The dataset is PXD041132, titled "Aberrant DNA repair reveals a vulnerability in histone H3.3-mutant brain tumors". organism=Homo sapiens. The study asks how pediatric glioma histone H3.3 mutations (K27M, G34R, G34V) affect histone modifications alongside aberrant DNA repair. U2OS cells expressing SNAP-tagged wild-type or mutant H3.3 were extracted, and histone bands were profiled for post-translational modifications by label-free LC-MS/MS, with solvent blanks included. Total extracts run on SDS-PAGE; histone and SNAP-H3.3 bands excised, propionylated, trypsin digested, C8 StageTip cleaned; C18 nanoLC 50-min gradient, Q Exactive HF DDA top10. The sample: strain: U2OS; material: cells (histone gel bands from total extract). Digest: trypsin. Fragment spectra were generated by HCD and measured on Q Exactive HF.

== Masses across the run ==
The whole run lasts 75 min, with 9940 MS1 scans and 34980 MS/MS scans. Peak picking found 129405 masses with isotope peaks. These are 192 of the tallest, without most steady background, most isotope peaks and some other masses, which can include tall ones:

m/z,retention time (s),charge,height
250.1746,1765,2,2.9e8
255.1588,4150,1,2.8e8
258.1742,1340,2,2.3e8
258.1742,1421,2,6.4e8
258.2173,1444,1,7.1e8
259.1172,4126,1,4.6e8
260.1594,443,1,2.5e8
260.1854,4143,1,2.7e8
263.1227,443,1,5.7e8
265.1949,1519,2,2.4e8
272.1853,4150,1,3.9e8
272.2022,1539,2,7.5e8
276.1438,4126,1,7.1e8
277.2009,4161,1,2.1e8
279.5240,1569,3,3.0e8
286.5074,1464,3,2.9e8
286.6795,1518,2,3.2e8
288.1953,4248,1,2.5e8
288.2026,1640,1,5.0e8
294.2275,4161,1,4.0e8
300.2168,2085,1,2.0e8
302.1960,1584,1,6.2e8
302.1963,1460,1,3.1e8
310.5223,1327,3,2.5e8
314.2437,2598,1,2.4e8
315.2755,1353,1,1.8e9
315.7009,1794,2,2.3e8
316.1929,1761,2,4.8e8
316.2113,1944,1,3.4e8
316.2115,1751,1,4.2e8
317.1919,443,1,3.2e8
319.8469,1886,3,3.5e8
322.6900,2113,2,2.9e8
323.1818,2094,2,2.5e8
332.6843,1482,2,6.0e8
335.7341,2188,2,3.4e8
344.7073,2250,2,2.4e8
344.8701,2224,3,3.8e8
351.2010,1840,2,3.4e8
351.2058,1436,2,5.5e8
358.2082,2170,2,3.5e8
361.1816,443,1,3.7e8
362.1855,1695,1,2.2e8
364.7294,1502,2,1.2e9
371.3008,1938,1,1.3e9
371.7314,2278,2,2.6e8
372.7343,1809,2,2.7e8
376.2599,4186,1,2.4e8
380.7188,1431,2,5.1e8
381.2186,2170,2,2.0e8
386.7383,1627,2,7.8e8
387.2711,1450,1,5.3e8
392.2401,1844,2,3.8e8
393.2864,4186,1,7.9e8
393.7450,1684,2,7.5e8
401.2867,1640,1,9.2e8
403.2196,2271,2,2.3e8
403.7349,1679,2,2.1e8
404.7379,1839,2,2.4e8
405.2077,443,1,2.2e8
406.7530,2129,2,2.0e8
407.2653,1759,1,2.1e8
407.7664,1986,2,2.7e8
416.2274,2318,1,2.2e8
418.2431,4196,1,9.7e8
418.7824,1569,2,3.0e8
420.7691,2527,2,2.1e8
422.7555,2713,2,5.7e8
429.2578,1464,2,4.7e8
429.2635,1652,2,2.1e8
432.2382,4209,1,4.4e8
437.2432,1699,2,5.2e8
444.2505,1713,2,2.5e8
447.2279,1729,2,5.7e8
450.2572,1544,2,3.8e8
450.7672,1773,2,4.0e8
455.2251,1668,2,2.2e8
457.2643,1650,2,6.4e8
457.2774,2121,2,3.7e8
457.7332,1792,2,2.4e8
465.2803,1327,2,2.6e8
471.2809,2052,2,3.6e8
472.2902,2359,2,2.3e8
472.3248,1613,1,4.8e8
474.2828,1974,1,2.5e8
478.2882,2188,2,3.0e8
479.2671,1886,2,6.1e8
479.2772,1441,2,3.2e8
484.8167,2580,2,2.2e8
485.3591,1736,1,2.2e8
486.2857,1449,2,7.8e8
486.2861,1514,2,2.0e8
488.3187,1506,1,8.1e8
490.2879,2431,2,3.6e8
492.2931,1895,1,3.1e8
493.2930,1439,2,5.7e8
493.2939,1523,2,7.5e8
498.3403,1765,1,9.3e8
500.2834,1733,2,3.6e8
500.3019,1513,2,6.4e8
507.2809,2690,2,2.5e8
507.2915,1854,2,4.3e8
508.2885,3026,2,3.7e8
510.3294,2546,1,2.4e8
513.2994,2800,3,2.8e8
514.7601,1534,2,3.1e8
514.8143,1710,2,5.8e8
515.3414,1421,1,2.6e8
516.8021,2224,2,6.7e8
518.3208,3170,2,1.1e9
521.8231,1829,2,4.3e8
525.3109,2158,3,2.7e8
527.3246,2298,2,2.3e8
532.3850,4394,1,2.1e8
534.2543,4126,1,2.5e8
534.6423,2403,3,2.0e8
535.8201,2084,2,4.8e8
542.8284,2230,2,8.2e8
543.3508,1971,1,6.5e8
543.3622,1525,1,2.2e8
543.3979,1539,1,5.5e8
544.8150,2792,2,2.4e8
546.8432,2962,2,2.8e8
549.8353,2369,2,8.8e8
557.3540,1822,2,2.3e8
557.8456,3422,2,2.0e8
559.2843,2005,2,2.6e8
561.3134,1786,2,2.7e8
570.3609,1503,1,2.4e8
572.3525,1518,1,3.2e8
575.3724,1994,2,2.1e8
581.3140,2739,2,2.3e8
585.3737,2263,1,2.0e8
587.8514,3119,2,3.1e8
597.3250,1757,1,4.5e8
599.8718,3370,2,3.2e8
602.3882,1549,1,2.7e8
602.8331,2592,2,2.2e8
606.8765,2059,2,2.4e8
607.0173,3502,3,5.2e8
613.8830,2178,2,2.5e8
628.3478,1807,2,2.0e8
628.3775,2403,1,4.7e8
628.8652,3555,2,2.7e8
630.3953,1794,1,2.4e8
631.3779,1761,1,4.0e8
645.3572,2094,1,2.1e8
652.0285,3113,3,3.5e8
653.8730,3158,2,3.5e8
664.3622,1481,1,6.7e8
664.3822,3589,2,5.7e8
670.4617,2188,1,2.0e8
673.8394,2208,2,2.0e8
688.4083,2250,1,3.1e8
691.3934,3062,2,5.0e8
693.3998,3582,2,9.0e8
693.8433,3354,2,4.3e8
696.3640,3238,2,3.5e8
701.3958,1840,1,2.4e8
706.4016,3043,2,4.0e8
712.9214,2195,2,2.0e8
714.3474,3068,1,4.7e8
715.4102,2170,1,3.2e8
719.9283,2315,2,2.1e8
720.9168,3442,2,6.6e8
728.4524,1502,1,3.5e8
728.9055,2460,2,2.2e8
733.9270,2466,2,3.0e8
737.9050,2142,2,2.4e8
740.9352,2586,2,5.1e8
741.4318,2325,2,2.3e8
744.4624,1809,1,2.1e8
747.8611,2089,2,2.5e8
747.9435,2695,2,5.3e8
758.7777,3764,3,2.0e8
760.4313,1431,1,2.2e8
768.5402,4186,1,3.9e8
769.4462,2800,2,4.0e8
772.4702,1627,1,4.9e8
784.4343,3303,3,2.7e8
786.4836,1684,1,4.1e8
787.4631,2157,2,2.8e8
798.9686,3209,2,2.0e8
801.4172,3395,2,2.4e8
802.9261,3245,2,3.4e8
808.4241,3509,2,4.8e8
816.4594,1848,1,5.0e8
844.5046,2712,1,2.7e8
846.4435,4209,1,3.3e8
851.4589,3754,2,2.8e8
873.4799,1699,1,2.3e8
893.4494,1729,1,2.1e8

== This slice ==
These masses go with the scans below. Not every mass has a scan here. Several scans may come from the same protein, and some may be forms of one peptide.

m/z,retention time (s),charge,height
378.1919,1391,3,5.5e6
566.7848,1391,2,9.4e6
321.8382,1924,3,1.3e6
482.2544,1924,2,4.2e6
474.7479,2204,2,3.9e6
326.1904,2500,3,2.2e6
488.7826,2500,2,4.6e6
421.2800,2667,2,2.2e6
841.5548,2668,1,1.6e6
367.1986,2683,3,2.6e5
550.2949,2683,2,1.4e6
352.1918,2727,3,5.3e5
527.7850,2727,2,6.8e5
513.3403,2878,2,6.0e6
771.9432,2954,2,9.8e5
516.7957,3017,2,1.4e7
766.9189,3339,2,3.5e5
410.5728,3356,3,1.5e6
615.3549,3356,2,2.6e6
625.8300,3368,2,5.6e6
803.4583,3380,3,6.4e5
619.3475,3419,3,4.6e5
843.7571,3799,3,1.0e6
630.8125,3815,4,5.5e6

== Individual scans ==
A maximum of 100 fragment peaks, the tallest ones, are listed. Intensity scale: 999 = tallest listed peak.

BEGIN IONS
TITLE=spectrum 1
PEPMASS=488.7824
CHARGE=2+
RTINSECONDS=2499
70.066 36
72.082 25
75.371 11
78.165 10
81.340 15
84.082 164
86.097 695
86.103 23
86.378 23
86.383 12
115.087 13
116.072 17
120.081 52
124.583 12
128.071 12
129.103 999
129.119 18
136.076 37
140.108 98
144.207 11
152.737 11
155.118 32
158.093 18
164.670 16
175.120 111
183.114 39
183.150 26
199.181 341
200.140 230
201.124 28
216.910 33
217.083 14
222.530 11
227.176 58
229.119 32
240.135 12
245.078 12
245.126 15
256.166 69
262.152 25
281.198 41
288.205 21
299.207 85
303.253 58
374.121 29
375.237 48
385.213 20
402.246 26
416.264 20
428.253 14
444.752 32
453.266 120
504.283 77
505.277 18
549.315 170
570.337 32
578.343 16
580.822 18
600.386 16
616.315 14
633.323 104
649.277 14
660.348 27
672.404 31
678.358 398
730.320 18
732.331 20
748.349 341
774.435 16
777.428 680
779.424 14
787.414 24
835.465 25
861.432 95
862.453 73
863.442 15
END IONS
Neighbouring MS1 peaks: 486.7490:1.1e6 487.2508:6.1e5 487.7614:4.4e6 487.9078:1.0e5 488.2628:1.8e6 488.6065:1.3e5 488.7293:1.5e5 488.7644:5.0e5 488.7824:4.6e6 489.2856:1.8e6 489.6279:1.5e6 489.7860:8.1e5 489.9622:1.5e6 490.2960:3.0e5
Sequence: AKVEFNIR - 0.99
Source protein: SERPINE1 mRNA-binding protein 1 (SERBP1, Q8NC51)
Ions assigned: 72.082: immonium V | 84.082: immonium K-NH3 | 86.097: immonium L/I | 120.081: immonium F | 158.093: y1-NH3+ | 175.120: y1+ | 183.114: b2-NH3+ | 200.140: b2+ | 201.124: int(VE-CO) | 229.119: int(VE) | 281.198: b3-H2O+ | 288.205: y2+ | 299.207: b3+ | 402.246: y3+ | 428.253: b4+ | 444.752: y7-NH3++ | 453.266: y7++ | 504.283: int(KVEF) | 549.315: y4+ | 660.348: y5-H2O+ | 678.358: y5+ | 777.428: y6+

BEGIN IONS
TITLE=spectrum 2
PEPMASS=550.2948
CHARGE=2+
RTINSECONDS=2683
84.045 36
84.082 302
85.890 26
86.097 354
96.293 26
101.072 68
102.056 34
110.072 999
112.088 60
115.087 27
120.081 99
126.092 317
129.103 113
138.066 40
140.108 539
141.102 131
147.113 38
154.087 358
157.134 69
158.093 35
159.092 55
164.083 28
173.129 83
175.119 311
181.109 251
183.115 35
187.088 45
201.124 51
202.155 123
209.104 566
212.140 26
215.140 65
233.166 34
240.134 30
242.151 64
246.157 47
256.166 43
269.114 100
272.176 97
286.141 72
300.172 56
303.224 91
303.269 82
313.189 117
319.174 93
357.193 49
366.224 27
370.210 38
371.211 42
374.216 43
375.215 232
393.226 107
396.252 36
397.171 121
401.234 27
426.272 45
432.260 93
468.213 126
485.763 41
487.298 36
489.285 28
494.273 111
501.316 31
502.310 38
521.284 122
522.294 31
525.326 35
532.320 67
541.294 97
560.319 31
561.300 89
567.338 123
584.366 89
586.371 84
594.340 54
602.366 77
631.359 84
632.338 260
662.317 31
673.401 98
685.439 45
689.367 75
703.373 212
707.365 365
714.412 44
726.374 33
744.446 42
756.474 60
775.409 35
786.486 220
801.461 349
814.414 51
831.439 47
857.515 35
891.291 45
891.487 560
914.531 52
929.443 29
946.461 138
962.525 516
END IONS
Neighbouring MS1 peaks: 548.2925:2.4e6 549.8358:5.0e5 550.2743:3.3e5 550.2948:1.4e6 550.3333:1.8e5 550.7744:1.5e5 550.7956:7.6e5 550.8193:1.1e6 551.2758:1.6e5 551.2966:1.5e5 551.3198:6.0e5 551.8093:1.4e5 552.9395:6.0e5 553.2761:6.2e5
Sequence: HAK(+56.03)WFQAR - 0.90
Source protein: Interleukin enhancer-binding factor 3 (ILF3, Q12906) (or a close relative)
Ions assigned: 84.045: immonium Q-NH3 | 101.072: immonium Q | 110.072: immonium H | 112.088: immonium R-NH3 | 120.081: immonium F | 158.093: y1-NH3+ | 159.092: immonium W | 175.119: y1+ | 181.109: a2+ | 209.104: b2+ | 246.157: y2+ | 357.193: y3-NH3+ | 374.216: y3+ | 375.215: b3-H2O+ | 393.226: b3+ | 521.284: y4+ | 541.294: precursor-H2O++ | 561.300: b4-H2O+ | 707.365: y5+ | 726.374: b5+ | 891.487: y6+ | 962.525: y7+

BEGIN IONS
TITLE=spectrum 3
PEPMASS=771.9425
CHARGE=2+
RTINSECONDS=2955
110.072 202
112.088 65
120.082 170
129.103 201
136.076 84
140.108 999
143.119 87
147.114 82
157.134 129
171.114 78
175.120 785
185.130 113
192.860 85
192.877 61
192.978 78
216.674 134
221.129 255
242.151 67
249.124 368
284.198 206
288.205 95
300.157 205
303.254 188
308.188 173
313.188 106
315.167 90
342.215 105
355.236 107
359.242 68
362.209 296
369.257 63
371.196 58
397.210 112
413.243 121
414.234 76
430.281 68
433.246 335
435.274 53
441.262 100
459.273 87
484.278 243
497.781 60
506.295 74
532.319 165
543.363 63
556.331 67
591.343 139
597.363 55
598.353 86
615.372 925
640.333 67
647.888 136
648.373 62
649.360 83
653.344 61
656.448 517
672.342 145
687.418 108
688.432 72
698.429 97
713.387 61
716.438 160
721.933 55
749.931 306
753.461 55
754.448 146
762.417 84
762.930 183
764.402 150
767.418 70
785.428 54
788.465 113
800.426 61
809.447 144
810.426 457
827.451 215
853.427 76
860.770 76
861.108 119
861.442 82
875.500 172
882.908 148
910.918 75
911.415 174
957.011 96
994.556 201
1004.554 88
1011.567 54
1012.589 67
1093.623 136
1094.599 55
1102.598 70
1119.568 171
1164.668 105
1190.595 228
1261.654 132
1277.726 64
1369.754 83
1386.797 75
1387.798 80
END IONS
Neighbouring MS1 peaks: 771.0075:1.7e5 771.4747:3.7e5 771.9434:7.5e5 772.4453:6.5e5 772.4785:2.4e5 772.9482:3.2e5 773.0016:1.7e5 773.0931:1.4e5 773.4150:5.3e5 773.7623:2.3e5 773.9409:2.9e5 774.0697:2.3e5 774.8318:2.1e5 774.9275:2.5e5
Sequence: TFLAVK(+56.03)PDGVQRR - 0.90
Source protein: Nucleoside diphosphate kinase 3 (NME3, Q13232)
Ions assigned: 112.088: immonium R-NH3 | 120.082: immonium F | 175.120: y1+ | 221.129: a2+ | 249.124: b2+ | 284.198: int(LAV) | 355.236: int(AVK(+56.03)) | 362.209: b3+ | 397.210: int(K(+56.03)PD) | 414.234: y7++ | 433.246: b4+ | 441.262: int(GVQR) | 497.781: y8-NH3++ | 506.295: y8++ | 532.319: b5+ | 591.343: y10++ | 615.372: y5+ | 647.888: y11++ | 653.344: int(PDGVQR) | 698.429: b6-H2O+ | 716.438: b6+ | 809.447: y7-H2O+ | 810.426: y7-NH3+ | 827.451: y7+ | 994.556: y8-NH3+ | 1011.567: y8+ | 1093.623: y9-NH3+ | 1277.726: y11-NH3+

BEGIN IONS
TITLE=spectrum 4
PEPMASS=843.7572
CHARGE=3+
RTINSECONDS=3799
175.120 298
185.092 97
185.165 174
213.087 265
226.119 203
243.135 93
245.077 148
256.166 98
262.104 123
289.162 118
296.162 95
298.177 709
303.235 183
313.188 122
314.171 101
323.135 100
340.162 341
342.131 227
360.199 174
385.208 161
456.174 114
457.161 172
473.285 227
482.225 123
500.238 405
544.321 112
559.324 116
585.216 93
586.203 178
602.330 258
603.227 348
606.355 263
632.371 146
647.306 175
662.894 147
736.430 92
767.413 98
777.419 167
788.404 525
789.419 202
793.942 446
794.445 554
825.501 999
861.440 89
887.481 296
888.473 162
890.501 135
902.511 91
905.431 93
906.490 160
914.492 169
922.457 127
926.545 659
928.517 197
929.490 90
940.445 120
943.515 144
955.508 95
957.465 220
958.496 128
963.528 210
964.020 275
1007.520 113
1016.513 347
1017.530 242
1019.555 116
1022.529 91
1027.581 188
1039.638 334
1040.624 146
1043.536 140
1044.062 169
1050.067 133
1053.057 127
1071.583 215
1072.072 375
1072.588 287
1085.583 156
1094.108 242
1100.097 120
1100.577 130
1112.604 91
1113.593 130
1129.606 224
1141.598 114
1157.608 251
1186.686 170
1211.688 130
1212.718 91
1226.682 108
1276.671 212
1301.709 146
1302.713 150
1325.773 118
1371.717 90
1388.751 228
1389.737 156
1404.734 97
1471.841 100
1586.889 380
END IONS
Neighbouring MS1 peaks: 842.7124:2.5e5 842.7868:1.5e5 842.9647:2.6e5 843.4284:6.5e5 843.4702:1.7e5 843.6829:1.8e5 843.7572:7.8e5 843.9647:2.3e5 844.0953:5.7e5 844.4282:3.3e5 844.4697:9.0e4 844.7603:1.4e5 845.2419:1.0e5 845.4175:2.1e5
Sequence: KGLFPFTHVK(+56.03)IFDPQNPDENE at M+1 - 0.40
Source protein: Crk-like protein (CRKL, P46109), if the peptide is right
Ions assigned: 245.077: y2-NH3+ | 262.104: y2+ | 585.216: y5-H2O+ | 586.203: y5-NH3+ | 603.227: y5+ | 606.355: b10++ | 662.894: b11++ | 736.430: b12++ | 793.942: b13++ | 794.445: b13++ M+1 | 906.490: b15++ | 928.517: b8+ | 963.528: b16++ | 1027.581: b9+ | 1211.688: b10+ | 1471.841: b12+ | 1586.889: b13+

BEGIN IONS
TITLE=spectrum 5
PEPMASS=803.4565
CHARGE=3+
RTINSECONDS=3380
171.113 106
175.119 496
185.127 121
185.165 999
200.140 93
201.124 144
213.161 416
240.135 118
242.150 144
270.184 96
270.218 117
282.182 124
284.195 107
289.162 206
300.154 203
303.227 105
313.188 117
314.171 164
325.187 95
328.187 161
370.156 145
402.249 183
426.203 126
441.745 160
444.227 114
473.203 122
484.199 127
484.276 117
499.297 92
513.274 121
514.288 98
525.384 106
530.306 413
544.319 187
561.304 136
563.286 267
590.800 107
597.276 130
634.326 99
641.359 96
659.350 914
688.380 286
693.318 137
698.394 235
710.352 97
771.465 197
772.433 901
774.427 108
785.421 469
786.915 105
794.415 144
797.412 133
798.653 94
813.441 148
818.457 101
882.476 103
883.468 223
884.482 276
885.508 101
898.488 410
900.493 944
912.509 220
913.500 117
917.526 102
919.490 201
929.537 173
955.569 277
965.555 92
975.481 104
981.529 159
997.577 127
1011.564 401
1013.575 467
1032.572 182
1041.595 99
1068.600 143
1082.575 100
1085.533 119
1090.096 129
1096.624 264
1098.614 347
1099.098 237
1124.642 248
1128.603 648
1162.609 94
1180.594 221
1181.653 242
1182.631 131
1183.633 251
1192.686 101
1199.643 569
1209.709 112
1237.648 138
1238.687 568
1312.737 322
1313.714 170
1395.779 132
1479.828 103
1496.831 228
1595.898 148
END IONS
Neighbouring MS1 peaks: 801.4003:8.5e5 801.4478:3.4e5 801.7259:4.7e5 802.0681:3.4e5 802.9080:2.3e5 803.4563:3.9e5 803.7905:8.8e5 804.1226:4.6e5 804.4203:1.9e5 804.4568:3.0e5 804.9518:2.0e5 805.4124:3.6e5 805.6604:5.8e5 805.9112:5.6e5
Sequence: VIDTQQKVK(+56.03)LADIQIEQLNR - 0.90
Source protein: Prefoldin subunit 1 (PFDN1, O60925)
Ions assigned: 175.119: y1+ | 185.127: int(LA) | 185.165: a2+ | 213.161: b2+ | 242.150: int(IQ) | 284.195: int(VK(+56.03)) | 289.162: y2+ | 300.154: int(LAD) | 328.187: b3+ | 402.249: y3+ | 441.745: y7-H2O++ | 473.203: int(DTQQ) | 484.276: int(K(+56.03)LAD) | 513.274: y4-NH3+ | 530.306: y4+ | 659.350: y5+ | 698.394: b12++ | 772.433: y6+ | 813.441: b7+ | 882.476: y7-H2O+ | 883.468: y7-NH3+ | 900.493: y7+ | 912.509: b8+ | 917.526: y15-H2O++ | 1013.575: y8+ | 1032.572: y17-NH3++ | 1090.096: y18-NH3++ | 1096.624: b9+ | 1098.614: y18++ | 1128.603: y9+ | 1182.631: y10-NH3+ | 1192.686: b10-NH3+ | 1199.643: y10+ | 1209.709: b10+ | 1312.737: y11+ | 1395.779: b12+ | 1479.828: y12-NH3+ | 1496.831: y12+ | 1595.898: y13+

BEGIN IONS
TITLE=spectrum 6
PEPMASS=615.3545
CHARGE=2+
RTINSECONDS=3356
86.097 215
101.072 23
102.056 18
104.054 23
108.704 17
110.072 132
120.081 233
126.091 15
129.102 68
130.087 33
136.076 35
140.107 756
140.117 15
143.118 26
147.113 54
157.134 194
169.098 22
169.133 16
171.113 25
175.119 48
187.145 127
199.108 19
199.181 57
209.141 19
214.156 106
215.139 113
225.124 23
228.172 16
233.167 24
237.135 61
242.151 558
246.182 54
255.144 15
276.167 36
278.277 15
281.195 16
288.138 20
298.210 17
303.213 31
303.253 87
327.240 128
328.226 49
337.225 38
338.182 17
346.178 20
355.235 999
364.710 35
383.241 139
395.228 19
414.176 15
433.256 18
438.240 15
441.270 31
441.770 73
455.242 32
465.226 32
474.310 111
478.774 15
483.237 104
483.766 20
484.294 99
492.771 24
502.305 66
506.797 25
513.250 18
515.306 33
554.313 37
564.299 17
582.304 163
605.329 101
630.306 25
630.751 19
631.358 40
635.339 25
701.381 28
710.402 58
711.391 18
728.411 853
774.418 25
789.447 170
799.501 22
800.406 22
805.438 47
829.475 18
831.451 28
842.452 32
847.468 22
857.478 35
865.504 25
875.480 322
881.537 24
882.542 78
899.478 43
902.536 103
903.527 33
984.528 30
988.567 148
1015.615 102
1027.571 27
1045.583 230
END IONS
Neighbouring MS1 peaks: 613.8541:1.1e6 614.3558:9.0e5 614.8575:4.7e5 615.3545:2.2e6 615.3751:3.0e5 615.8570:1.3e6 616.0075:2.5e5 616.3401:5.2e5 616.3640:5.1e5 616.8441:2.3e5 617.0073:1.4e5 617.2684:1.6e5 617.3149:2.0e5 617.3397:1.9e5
Sequence: K(+56.03)GLFPFTHVK - 0.90
Source protein: Crk-like protein (CRKL, P46109)
Ions assigned: 86.097: immonium L/I | 110.072: immonium H | 120.081: immonium F | 129.102: y1-H2O+ | 130.087: y1-NH3+ | 143.118: int(GL-CO) | 147.113: y1+ | 157.134: a1+ | 171.113: int(GL) | 209.141: int(HV-CO) | 214.156: a2+ | 225.124: b2-NH3+ | 228.172: y2-H2O+ | 237.135: int(HV) | 242.151: b2+ | 246.182: y2+ | 327.240: a3+ | 337.225: b3-H2O+ | 338.182: int(THV) | 346.178: int(PFT) | 355.235: b3+ | 364.710: y6++ | 383.241: y3+ | 438.240: y7++ | 474.310: a4+ | 483.237: int(PFTH) | 483.766: b8-H2O++ | 484.294: y4+ | 492.771: b8++ | 502.305: b4+ | 582.304: int(PFTHV) | 631.358: y5+ | 710.402: y6-H2O+ | 711.391: y6-NH3+ | 728.411: y6+ | 847.468: b7+ | 857.478: y7-H2O+ | 875.480: y7+ | 984.528: b8+ | 988.567: y8+ | 1027.571: y9-H2O+ | 1045.583: y9+

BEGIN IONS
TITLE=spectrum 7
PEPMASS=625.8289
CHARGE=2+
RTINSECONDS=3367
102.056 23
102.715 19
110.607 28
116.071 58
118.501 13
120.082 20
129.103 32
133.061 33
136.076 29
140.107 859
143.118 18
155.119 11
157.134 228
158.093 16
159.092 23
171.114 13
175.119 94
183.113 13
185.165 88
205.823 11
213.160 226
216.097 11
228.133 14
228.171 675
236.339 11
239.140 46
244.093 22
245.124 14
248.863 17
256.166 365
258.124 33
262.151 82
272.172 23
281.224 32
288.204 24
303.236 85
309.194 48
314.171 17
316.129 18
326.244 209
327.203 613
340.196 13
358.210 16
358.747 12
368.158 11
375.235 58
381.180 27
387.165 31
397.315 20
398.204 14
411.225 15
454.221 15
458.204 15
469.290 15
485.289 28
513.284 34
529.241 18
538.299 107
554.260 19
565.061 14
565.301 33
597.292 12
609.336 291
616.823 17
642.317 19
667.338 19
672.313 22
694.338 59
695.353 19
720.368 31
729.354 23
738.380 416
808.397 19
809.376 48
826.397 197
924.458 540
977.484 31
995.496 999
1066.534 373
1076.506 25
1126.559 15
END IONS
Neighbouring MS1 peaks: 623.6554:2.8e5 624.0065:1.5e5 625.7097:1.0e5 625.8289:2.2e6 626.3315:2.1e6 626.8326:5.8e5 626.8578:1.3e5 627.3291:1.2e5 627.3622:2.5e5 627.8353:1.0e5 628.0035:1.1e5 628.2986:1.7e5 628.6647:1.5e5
Sequence: K(+56.03)AAWEAYLSR - 0.90
Source protein: Uridine 5'-monophosphate synthase (UMPS, P11172)
Ions assigned: 102.056: immonium E | 136.076: immonium Y | 157.134: a1+ | 158.093: y1-NH3+ | 159.092: immonium W | 175.119: y1+ | 228.171: a2+ | 239.140: b2-NH3+ | 245.124: y2-NH3+ | 256.166: b2+ | 258.124: int(AW) | 262.151: y2+ | 309.194: b3-H2O+ | 316.129: int(WE) | 327.203: b3+ | 358.210: y3-NH3+ | 375.235: y3+ | 387.165: int(AWE) | 454.221: y7-NH3++ | 458.204: int(AAWE) | 485.289: a4+ | 513.284: b4+ | 538.299: y4+ | 609.336: y5+ | 616.823: precursor-H2O++ | 695.353: b6-H2O+ | 720.368: y6-H2O+ | 738.380: y6+ | 924.458: y7+ | 977.484: y8-H2O+ | 995.496: y8+ | 1066.534: y9+

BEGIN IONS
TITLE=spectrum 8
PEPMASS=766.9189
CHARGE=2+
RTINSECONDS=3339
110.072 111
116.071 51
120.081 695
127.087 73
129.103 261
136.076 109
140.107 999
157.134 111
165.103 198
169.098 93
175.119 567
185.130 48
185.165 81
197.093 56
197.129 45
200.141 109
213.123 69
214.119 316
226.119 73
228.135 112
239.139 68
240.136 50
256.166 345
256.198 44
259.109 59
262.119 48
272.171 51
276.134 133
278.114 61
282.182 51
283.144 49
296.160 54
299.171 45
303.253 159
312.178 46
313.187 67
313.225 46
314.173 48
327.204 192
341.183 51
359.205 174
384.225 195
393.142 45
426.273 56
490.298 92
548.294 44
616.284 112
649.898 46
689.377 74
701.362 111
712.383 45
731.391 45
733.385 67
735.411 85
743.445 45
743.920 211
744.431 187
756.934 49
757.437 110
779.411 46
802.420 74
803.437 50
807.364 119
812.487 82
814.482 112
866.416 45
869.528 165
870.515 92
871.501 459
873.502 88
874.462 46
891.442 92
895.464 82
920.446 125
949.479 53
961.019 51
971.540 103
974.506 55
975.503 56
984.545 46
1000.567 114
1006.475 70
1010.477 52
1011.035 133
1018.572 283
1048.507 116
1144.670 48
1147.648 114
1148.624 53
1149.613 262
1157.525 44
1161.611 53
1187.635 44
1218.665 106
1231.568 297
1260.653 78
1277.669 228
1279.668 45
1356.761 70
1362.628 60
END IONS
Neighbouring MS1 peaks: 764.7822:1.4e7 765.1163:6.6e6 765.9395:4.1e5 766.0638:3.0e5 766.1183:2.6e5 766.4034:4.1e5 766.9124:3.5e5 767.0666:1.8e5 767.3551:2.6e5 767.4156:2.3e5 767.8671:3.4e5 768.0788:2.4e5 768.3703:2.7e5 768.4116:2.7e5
Sequence: AK(+56.03)QMFGPQVLTTR - 0.90
Source protein: G protein pathway suppressor 2 (GPS2, Q13227)
Ions assigned: 120.081: immonium F | 175.119: y1+ | 239.139: b2-NH3+ | 256.166: b2+ | 359.205: y3-H2O+ | 384.225: b3+ | 490.298: y4+ | 814.482: y7+ | 871.501: y8+ | 1000.567: y9-H2O+ | 1018.572: y9+ | 1149.613: y10+ | 1260.653: y11-NH3+ | 1277.669: y11+

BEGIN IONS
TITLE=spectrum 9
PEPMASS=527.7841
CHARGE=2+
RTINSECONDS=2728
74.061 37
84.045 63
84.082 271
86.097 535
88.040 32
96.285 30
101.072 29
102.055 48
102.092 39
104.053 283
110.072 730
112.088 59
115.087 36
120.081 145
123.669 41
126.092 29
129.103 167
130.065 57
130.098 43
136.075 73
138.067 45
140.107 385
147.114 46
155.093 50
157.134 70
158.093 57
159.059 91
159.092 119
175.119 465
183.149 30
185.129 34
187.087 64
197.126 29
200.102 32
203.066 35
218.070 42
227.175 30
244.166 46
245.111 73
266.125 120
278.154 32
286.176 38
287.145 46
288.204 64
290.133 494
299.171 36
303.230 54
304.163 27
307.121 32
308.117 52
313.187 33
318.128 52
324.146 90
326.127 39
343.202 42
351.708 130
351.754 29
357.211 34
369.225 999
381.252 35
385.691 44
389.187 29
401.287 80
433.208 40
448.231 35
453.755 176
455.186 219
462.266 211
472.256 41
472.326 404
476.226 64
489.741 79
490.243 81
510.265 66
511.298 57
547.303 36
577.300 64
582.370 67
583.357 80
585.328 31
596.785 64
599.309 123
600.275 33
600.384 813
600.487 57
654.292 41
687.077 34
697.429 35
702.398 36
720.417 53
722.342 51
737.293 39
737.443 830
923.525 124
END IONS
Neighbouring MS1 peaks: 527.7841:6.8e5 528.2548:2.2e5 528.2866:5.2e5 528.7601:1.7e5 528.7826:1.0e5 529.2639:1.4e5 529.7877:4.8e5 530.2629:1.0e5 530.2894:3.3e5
Sequence: MWHQALLR - 0.99
Source protein: Lysosomal protective protein (CTSA, P10619)
Ions assigned: 84.045: immonium Q-NH3 | 86.097: immonium L/I | 101.072: immonium Q | 104.053: immonium M | 110.072: immonium H | 112.088: immonium R-NH3 | 157.134: int(AL-CO) | 158.093: y1-NH3+ | 159.092: immonium W | 175.119: y1+ | 185.129: int(AL) | 200.102: int(QA) | 227.175: int(LL) | 266.125: int(HQ) | 288.204: y2+ | 290.133: a2+ | 313.187: int(QAL) | 318.128: b2+ | 324.146: int(WH) | 369.225: y6++ | 401.287: y3+ | 453.755: y7-NH3++ | 455.186: b3+ | 462.266: y7++ | 472.326: y4+ | 583.357: y5-NH3+ | 600.384: y5+ | 720.417: y6-NH3+ | 737.443: y6+ | 923.525: y7+

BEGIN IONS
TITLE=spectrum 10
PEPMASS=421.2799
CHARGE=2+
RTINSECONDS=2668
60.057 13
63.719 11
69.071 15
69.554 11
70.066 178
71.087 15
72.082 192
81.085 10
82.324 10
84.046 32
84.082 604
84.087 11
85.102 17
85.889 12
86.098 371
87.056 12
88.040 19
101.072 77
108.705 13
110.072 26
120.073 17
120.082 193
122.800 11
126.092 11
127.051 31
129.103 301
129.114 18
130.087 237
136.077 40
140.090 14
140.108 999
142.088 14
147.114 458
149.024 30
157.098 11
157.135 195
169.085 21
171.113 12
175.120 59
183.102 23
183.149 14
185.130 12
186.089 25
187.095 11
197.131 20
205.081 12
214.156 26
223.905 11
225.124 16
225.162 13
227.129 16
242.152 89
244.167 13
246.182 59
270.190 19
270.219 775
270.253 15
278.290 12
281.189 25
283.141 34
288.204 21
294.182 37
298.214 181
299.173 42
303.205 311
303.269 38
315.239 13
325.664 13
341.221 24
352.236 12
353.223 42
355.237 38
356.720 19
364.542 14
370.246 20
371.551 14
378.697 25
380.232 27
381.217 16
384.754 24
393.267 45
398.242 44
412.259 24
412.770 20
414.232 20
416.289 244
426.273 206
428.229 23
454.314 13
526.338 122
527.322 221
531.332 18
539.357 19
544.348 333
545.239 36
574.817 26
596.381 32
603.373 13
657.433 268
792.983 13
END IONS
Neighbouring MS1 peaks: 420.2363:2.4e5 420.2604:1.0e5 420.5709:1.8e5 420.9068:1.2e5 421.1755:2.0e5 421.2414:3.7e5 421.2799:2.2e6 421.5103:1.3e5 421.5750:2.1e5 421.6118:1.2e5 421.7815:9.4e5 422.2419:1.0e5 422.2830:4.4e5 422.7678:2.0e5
Sequence: K(+56.03)LQIGVK - 0.90
Source protein: Peptidyl-prolyl cis-trans isomerase FKBP2 (FKBP2, P26885)
Ions assigned: 72.082: immonium V | 84.046: immonium Q-NH3 | 84.082: immonium K-NH3 | 86.098: immonium L/I | 101.072: immonium Q | 129.103: y1-H2O+ | 130.087: y1-NH3+ | 147.114: y1+ | 157.098: int(GV) | 157.135: a1+ | 171.113: int(IG) | 214.156: int(LQ-CO) | 242.152: int(LQ) | 246.182: y2+ | 270.219: a2+ | 281.189: b2-NH3+ | 298.214: b2+ | 299.173: int(QIG) | 303.205: y3+ | 355.237: int(LQI) | 398.242: int(QIGV) | 412.259: int(LQIG) | 412.770: precursor-NH3++ | 416.289: y4+ | 426.273: b3+ | 527.322: y5-NH3+ | 539.357: b4+ | 544.348: y5+ | 596.381: b5+ | 657.433: y6+

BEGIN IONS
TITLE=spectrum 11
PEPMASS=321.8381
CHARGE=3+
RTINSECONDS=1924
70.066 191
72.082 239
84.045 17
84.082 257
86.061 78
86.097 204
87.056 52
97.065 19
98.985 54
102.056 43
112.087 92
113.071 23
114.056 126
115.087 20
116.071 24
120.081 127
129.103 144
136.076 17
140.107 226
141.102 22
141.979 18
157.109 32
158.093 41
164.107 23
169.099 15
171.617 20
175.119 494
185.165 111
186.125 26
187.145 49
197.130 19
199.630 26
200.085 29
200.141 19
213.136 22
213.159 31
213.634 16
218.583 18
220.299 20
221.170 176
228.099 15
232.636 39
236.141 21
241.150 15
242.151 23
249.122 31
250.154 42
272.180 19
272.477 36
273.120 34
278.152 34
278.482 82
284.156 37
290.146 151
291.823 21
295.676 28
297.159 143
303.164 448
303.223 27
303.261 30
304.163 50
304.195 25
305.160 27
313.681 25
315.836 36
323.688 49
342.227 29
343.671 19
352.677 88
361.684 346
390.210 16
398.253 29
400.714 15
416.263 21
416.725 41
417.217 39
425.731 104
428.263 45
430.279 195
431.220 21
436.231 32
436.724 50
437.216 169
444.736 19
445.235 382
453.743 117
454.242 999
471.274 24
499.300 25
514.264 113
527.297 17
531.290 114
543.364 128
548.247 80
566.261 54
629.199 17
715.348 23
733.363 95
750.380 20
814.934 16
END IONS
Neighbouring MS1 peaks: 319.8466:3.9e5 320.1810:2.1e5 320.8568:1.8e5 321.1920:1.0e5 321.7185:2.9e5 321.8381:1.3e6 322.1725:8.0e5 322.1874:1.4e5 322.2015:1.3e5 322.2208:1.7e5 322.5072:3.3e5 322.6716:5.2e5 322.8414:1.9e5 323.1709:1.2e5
Sequence: GK(+56.03)REFDR - 0.90
Source protein: SERPINE1 mRNA-binding protein 1 (SERBP1, Q8NC51)
Ions assigned: 84.045: immonium E-H2O | 102.056: immonium E | 112.087: immonium R-NH3 | 120.081: immonium F | 157.109: y1-H2O+ | 158.093: y1-NH3+ | 175.119: y1+ | 199.630: b3++ | 242.151: b2+ | 273.120: y2-NH3+ | 290.146: y2+ | 315.836: precursor-H2O+++ | 352.677: y5-H2O++ | 361.684: y5++ | 398.253: b3+ | 437.216: y3+ | 444.736: y6-H2O++ | 445.235: y6-NH3++ | 453.743: y6++ | 499.300: a4+ | 527.297: b4+ | 548.247: y4-H2O+ | 566.261: y4+

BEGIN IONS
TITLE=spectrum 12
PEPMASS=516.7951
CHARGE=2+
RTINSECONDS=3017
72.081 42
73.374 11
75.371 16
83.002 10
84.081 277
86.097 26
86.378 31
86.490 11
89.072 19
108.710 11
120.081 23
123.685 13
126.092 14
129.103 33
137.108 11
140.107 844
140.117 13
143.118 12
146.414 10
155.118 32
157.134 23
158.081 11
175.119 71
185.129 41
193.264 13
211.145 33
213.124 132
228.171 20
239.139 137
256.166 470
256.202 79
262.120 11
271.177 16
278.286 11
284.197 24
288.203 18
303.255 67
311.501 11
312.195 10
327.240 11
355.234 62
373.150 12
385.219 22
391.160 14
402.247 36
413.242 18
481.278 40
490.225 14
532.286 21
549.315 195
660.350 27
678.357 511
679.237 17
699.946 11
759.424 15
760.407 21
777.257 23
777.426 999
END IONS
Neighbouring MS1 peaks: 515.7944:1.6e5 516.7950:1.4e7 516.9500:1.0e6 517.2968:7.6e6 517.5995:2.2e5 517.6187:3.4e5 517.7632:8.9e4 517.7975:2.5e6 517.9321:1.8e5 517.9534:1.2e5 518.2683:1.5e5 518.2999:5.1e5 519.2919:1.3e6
Relative to scan 1, this peptide measures about 56.03 Da heavier. Shared peaks include scan 1's y1+, y2+, y3+, y4+, y5+ and y6+. Shifted by that mass, divided by the ion's charge: scan 1's b2+ to 256.166, b3+ to 355.234, y7++ to 481.278.
Sequence: AK(+56.03)VEFNIR - 0.90
Source protein: SERPINE1 mRNA-binding protein 1 (SERBP1, Q8NC51)
Ions assigned: 72.081: immonium V | 86.097: immonium L/I | 120.081: immonium F | 175.119: y1+ | 228.171: a2+ | 239.139: b2-NH3+ | 256.166: b2+ | 256.202: int(K(+56.03)V-CO) | 262.120: int(FN) | 271.177: y2-NH3+ | 284.197: int(K(+56.03)V) | 288.203: y2+ | 327.240: a3+ | 355.234: b3+ | 373.150: int(EFN-H2O) | 385.219: y3-NH3+ | 391.160: int(EFN) | 402.247: y3+ | 413.242: int(K(+56.03)VE) | 481.278: y7++ | 532.286: y4-NH3+ | 549.315: y4+ | 660.350: y5-H2O+ | 678.357: y5+ | 760.407: y6-NH3+ | 777.426: y6+

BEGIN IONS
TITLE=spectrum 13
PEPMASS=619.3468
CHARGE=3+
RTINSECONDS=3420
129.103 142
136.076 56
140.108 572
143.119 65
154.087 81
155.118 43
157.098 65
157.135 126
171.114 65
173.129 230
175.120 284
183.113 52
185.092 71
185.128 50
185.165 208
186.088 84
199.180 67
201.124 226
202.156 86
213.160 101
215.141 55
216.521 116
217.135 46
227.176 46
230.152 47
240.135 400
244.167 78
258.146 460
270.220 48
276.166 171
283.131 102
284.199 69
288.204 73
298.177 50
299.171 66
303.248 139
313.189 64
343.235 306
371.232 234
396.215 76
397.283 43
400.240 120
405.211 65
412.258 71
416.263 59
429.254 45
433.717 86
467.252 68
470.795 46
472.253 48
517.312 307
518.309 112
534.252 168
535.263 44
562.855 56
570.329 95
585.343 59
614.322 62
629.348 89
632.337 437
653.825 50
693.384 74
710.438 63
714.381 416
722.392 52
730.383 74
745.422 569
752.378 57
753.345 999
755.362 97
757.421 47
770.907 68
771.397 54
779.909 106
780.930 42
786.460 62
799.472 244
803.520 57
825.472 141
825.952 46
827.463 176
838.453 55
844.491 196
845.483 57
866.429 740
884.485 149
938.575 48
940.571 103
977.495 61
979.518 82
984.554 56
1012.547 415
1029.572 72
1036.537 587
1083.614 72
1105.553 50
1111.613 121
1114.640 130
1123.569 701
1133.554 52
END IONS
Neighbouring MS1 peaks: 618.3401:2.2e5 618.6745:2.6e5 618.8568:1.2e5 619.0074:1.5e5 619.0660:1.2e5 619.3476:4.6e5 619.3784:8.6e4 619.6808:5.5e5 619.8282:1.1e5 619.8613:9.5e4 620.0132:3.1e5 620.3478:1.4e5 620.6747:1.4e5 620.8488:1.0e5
Sequence: SREVLELGQVLDTGK(+56.03)R - 0.90
Source protein: Protein canopy homolog 4 (CNPY4, Q8N129)
Ions assigned: 175.120: y1+ | 299.171: int(LGQ) | 416.263: y3+ | 472.253: b4+ | 517.312: y4+ | 585.343: b5+ | 614.322: y5-H2O+ | 632.337: y5+ | 714.381: b6+ | 745.422: y6+ | 799.472: a7+ | 827.463: b7+ | 844.491: y7+ | 884.485: b8+ | 984.554: a9+ | 1012.547: b9+ | 1029.572: y9+ | 1083.614: a10+ | 1111.613: b10+

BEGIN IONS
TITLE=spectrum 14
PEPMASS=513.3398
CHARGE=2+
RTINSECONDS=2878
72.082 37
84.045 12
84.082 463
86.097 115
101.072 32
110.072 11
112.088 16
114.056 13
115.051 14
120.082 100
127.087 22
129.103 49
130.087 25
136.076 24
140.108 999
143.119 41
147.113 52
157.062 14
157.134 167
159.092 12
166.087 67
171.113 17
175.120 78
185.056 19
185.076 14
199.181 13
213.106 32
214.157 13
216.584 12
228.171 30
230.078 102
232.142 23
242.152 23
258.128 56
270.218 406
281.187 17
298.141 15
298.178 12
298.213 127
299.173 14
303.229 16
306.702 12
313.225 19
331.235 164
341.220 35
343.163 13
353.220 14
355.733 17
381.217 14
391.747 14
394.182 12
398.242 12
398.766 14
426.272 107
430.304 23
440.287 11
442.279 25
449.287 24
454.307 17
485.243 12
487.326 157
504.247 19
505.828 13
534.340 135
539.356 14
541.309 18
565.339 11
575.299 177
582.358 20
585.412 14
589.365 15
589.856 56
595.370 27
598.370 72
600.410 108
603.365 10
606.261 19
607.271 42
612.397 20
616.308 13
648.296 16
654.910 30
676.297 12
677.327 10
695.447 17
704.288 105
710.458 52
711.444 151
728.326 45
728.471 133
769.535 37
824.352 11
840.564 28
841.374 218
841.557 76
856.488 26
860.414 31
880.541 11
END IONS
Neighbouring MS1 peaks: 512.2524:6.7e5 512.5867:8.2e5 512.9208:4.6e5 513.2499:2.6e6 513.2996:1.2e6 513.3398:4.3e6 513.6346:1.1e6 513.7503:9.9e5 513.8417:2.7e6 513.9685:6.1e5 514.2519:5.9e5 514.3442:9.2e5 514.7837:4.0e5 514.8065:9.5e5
Against scan 10, the neutral mass is about 184.12 Da heavier. Recurring here: that scan's b2+, b3+, b4+ and y1+. Moved by the same mass: scan 10's y2+ to 430.304 (y3+ here), y3+ to 487.326 (y4+ here), y4+ to 600.410 (y5+ here), y5+ to 728.471 (y6+ here), y6+ to 841.557 (y7+ here).
Sequence: K(+56.03)LQIGVK(+56.03)K - 0.90
Source protein: Peptidyl-prolyl cis-trans isomerase FKBP2 (FKBP2, P26885)
Ions assigned: 72.082: immonium V | 84.045: immonium Q-NH3 | 84.082: immonium K-NH3 | 86.097: immonium L/I | 101.072: immonium Q | 129.103: y1-H2O+ | 130.087: y1-NH3+ | 147.113: y1+ | 157.134: a1+ | 270.218: a2+ | 281.187: b2-NH3+ | 298.213: b2+ | 299.173: int(QIG) | 313.225: y2-H2O+ | 331.235: y2+ | 341.220: int(GVK(+56.03)) | 398.242: int(QIGV) | 426.272: b3+ | 430.304: y3+ | 440.287: b7++ | 454.307: int(IGVK(+56.03)) | 487.326: y4+ | 539.356: b4+ | 600.410: y5+ | 695.447: b6+ | 711.444: y6-NH3+ | 728.471: y6+ | 841.557: y7+

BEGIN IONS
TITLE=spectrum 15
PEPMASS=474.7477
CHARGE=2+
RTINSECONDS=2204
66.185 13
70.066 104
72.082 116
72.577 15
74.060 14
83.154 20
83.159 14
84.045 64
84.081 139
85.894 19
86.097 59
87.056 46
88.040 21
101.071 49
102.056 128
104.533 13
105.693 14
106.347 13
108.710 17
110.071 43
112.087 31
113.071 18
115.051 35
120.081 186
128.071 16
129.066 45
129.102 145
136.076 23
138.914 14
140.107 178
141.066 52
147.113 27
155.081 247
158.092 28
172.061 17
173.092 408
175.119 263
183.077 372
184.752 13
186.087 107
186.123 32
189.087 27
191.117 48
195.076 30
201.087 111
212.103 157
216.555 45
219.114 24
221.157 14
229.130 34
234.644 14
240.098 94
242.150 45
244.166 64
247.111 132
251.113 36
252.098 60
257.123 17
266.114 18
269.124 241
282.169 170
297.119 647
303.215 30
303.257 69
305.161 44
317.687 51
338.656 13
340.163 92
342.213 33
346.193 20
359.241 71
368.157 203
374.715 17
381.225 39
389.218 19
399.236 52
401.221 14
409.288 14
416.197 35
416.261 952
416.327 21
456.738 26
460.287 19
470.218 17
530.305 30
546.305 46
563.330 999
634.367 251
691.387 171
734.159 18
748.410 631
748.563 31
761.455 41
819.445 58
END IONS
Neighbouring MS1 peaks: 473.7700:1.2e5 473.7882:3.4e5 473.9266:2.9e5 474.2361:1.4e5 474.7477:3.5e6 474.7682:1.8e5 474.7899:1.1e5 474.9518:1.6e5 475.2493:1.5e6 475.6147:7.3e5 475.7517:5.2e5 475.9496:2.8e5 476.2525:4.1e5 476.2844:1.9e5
Sequence: EAGGAFGK(+56.03)R - 0.90
Source protein: ATPase inhibitor, mitochondrial (ATP5IF1, Q9UII2)
Ions assigned: 84.045: immonium E-H2O | 87.056: int(GG-CO) | 101.071: int(AG-CO) | 102.056: a1+ | 112.087: immonium R-NH3 | 115.051: int(GG) | 120.081: immonium F | 129.066: int(AG) | 158.092: y1-NH3+ | 173.092: a2+ | 175.119: y1+ | 183.077: b2-H2O+ | 186.087: int(AGG) | 191.117: int(AF-CO) | 201.087: b2+ | 219.114: int(AF) | 240.098: b3-H2O+ | 242.150: int(GK(+56.03)) | 257.123: int(AGGA) | 282.169: y4++ | 297.119: b4-H2O+ | 317.687: y5++ | 342.213: y2-NH3+ | 359.241: y2+ | 368.157: b5-H2O+ | 389.218: int(FGK(+56.03)) | 399.236: y3-NH3+ | 416.261: y3+ | 546.305: y4-NH3+ | 563.330: y4+ | 634.367: y5+ | 691.387: y6+ | 748.410: y7+ | 819.445: y8+

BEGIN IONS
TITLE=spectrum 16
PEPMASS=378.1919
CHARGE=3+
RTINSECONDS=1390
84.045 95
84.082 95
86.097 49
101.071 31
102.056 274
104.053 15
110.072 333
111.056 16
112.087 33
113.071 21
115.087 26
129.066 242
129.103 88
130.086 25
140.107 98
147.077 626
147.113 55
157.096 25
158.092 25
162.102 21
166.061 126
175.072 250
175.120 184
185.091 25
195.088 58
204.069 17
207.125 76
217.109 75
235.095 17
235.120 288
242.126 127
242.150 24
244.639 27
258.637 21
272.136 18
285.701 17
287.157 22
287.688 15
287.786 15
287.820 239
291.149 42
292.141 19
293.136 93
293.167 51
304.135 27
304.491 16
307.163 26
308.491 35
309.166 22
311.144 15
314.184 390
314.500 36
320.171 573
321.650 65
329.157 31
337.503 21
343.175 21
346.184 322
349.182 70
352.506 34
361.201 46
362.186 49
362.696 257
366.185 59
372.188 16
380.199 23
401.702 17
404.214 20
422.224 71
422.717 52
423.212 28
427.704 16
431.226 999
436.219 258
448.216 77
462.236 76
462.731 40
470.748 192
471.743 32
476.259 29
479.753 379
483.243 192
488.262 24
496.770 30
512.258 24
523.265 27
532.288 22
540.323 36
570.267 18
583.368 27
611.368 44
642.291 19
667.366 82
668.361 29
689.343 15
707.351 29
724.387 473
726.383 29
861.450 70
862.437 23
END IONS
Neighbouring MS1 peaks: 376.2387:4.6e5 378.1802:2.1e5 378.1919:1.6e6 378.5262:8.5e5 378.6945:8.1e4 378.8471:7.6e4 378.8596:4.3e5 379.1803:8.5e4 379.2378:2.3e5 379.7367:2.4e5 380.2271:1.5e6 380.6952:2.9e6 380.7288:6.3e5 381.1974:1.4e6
Sequence: SSPHGK(+56.03)HGNR - 0.90
Source protein: Crk-like protein (CRKL, P46109)
Ions assigned: 110.072: immonium H | 112.087: immonium R-NH3 | 147.077: a2+ | 157.096: int(SP-CO) | 158.092: y1-NH3+ | 175.072: b2+ | 175.120: y1+ | 185.091: int(SP) | 195.088: int(HG) | 207.125: int(PH-CO) | 235.120: int(PH) | 242.126: y4++ | 242.150: int(GK(+56.03)) | 272.136: y2-NH3+ | 287.820: y7+++ | 292.141: int(PHG) | 320.171: y8+++ | 329.157: y3-NH3+ | 346.184: y3+ | 349.182: y9+++ | 362.696: y6++ | 372.188: precursor-H2O+++ | 422.717: y7-NH3++ | 431.226: y7++ | 476.259: int(PHGK(+56.03)) | 479.753: y8++ | 483.243: y4+ | 523.265: y9++ | 667.366: y5+ | 724.387: y6+ | 861.450: y7+

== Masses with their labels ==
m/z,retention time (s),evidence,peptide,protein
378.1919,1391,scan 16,SSPHGK(+56.03)HGNR,CRKL
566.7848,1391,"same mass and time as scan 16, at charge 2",SSPHGK(+56.03)HGNR,CRKL
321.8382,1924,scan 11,GK(+56.03)REFDR,SERBP1
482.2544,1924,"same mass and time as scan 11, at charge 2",GK(+56.03)REFDR,SERBP1
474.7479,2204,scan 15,EAGGAFGK(+56.03)R,ATP5IF1
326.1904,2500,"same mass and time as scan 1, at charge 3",AKVEFNIR,SERBP1
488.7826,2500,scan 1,AKVEFNIR,SERBP1
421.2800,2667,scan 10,K(+56.03)LQIGVK,FKBP2
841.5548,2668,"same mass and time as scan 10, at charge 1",K(+56.03)LQIGVK,FKBP2
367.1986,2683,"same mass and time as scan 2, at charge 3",HAK(+56.03)WFQAR,ILF3 (or a close relative)
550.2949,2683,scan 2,HAK(+56.03)WFQAR,ILF3 (or a close relative)
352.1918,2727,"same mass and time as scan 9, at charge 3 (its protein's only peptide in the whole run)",MWHQALLR,CTSA (rests on one peptide)
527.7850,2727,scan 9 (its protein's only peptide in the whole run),MWHQALLR,CTSA (rests on one peptide)
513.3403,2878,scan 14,K(+56.03)LQIGVK(+56.03)K,FKBP2
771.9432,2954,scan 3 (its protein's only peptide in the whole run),TFLAVK(+56.03)PDGVQRR,NME3 (rests on one peptide)
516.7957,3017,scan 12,AK(+56.03)VEFNIR,SERBP1
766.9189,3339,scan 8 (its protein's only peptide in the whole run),AK(+56.03)QMFGPQVLTTR,GPS2 (rests on one peptide)
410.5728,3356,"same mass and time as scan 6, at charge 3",K(+56.03)GLFPFTHVK,CRKL
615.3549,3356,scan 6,K(+56.03)GLFPFTHVK,CRKL
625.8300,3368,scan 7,K(+56.03)AAWEAYLSR,UMPS
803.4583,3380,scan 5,VIDTQQKVK(+56.03)LADIQIEQLNR,PFDN1
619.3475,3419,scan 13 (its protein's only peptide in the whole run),SREVLELGQVLDTGK(+56.03)R,CNPY4 (rests on one peptide)
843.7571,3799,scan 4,KGLFPFTHVK(+56.03)IFDPQNPDENE at M+1 (only a guess),"CRKL, if the peptide is right"
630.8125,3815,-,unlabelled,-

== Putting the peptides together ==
- Scans 1, 11 and 12: 2 peptides of SERPINE1 mRNA-binding protein 1 (SERBP1, Q8NC51). These scans cover residues 189-195 and 302-309 of its 408 residues.
- Scans 6 and 16: 2 peptides of Crk-like protein (CRKL, P46109). These scans cover residues 184-193 and 283-292 of its 303 residues. Scan 4 may belong here too.
- Scans 10 and 14: 2 peptides of Peptidyl-prolyl cis-trans isomerase FKBP2 (FKBP2, P26885). These scans cover residues 30-37 of its 142 residues.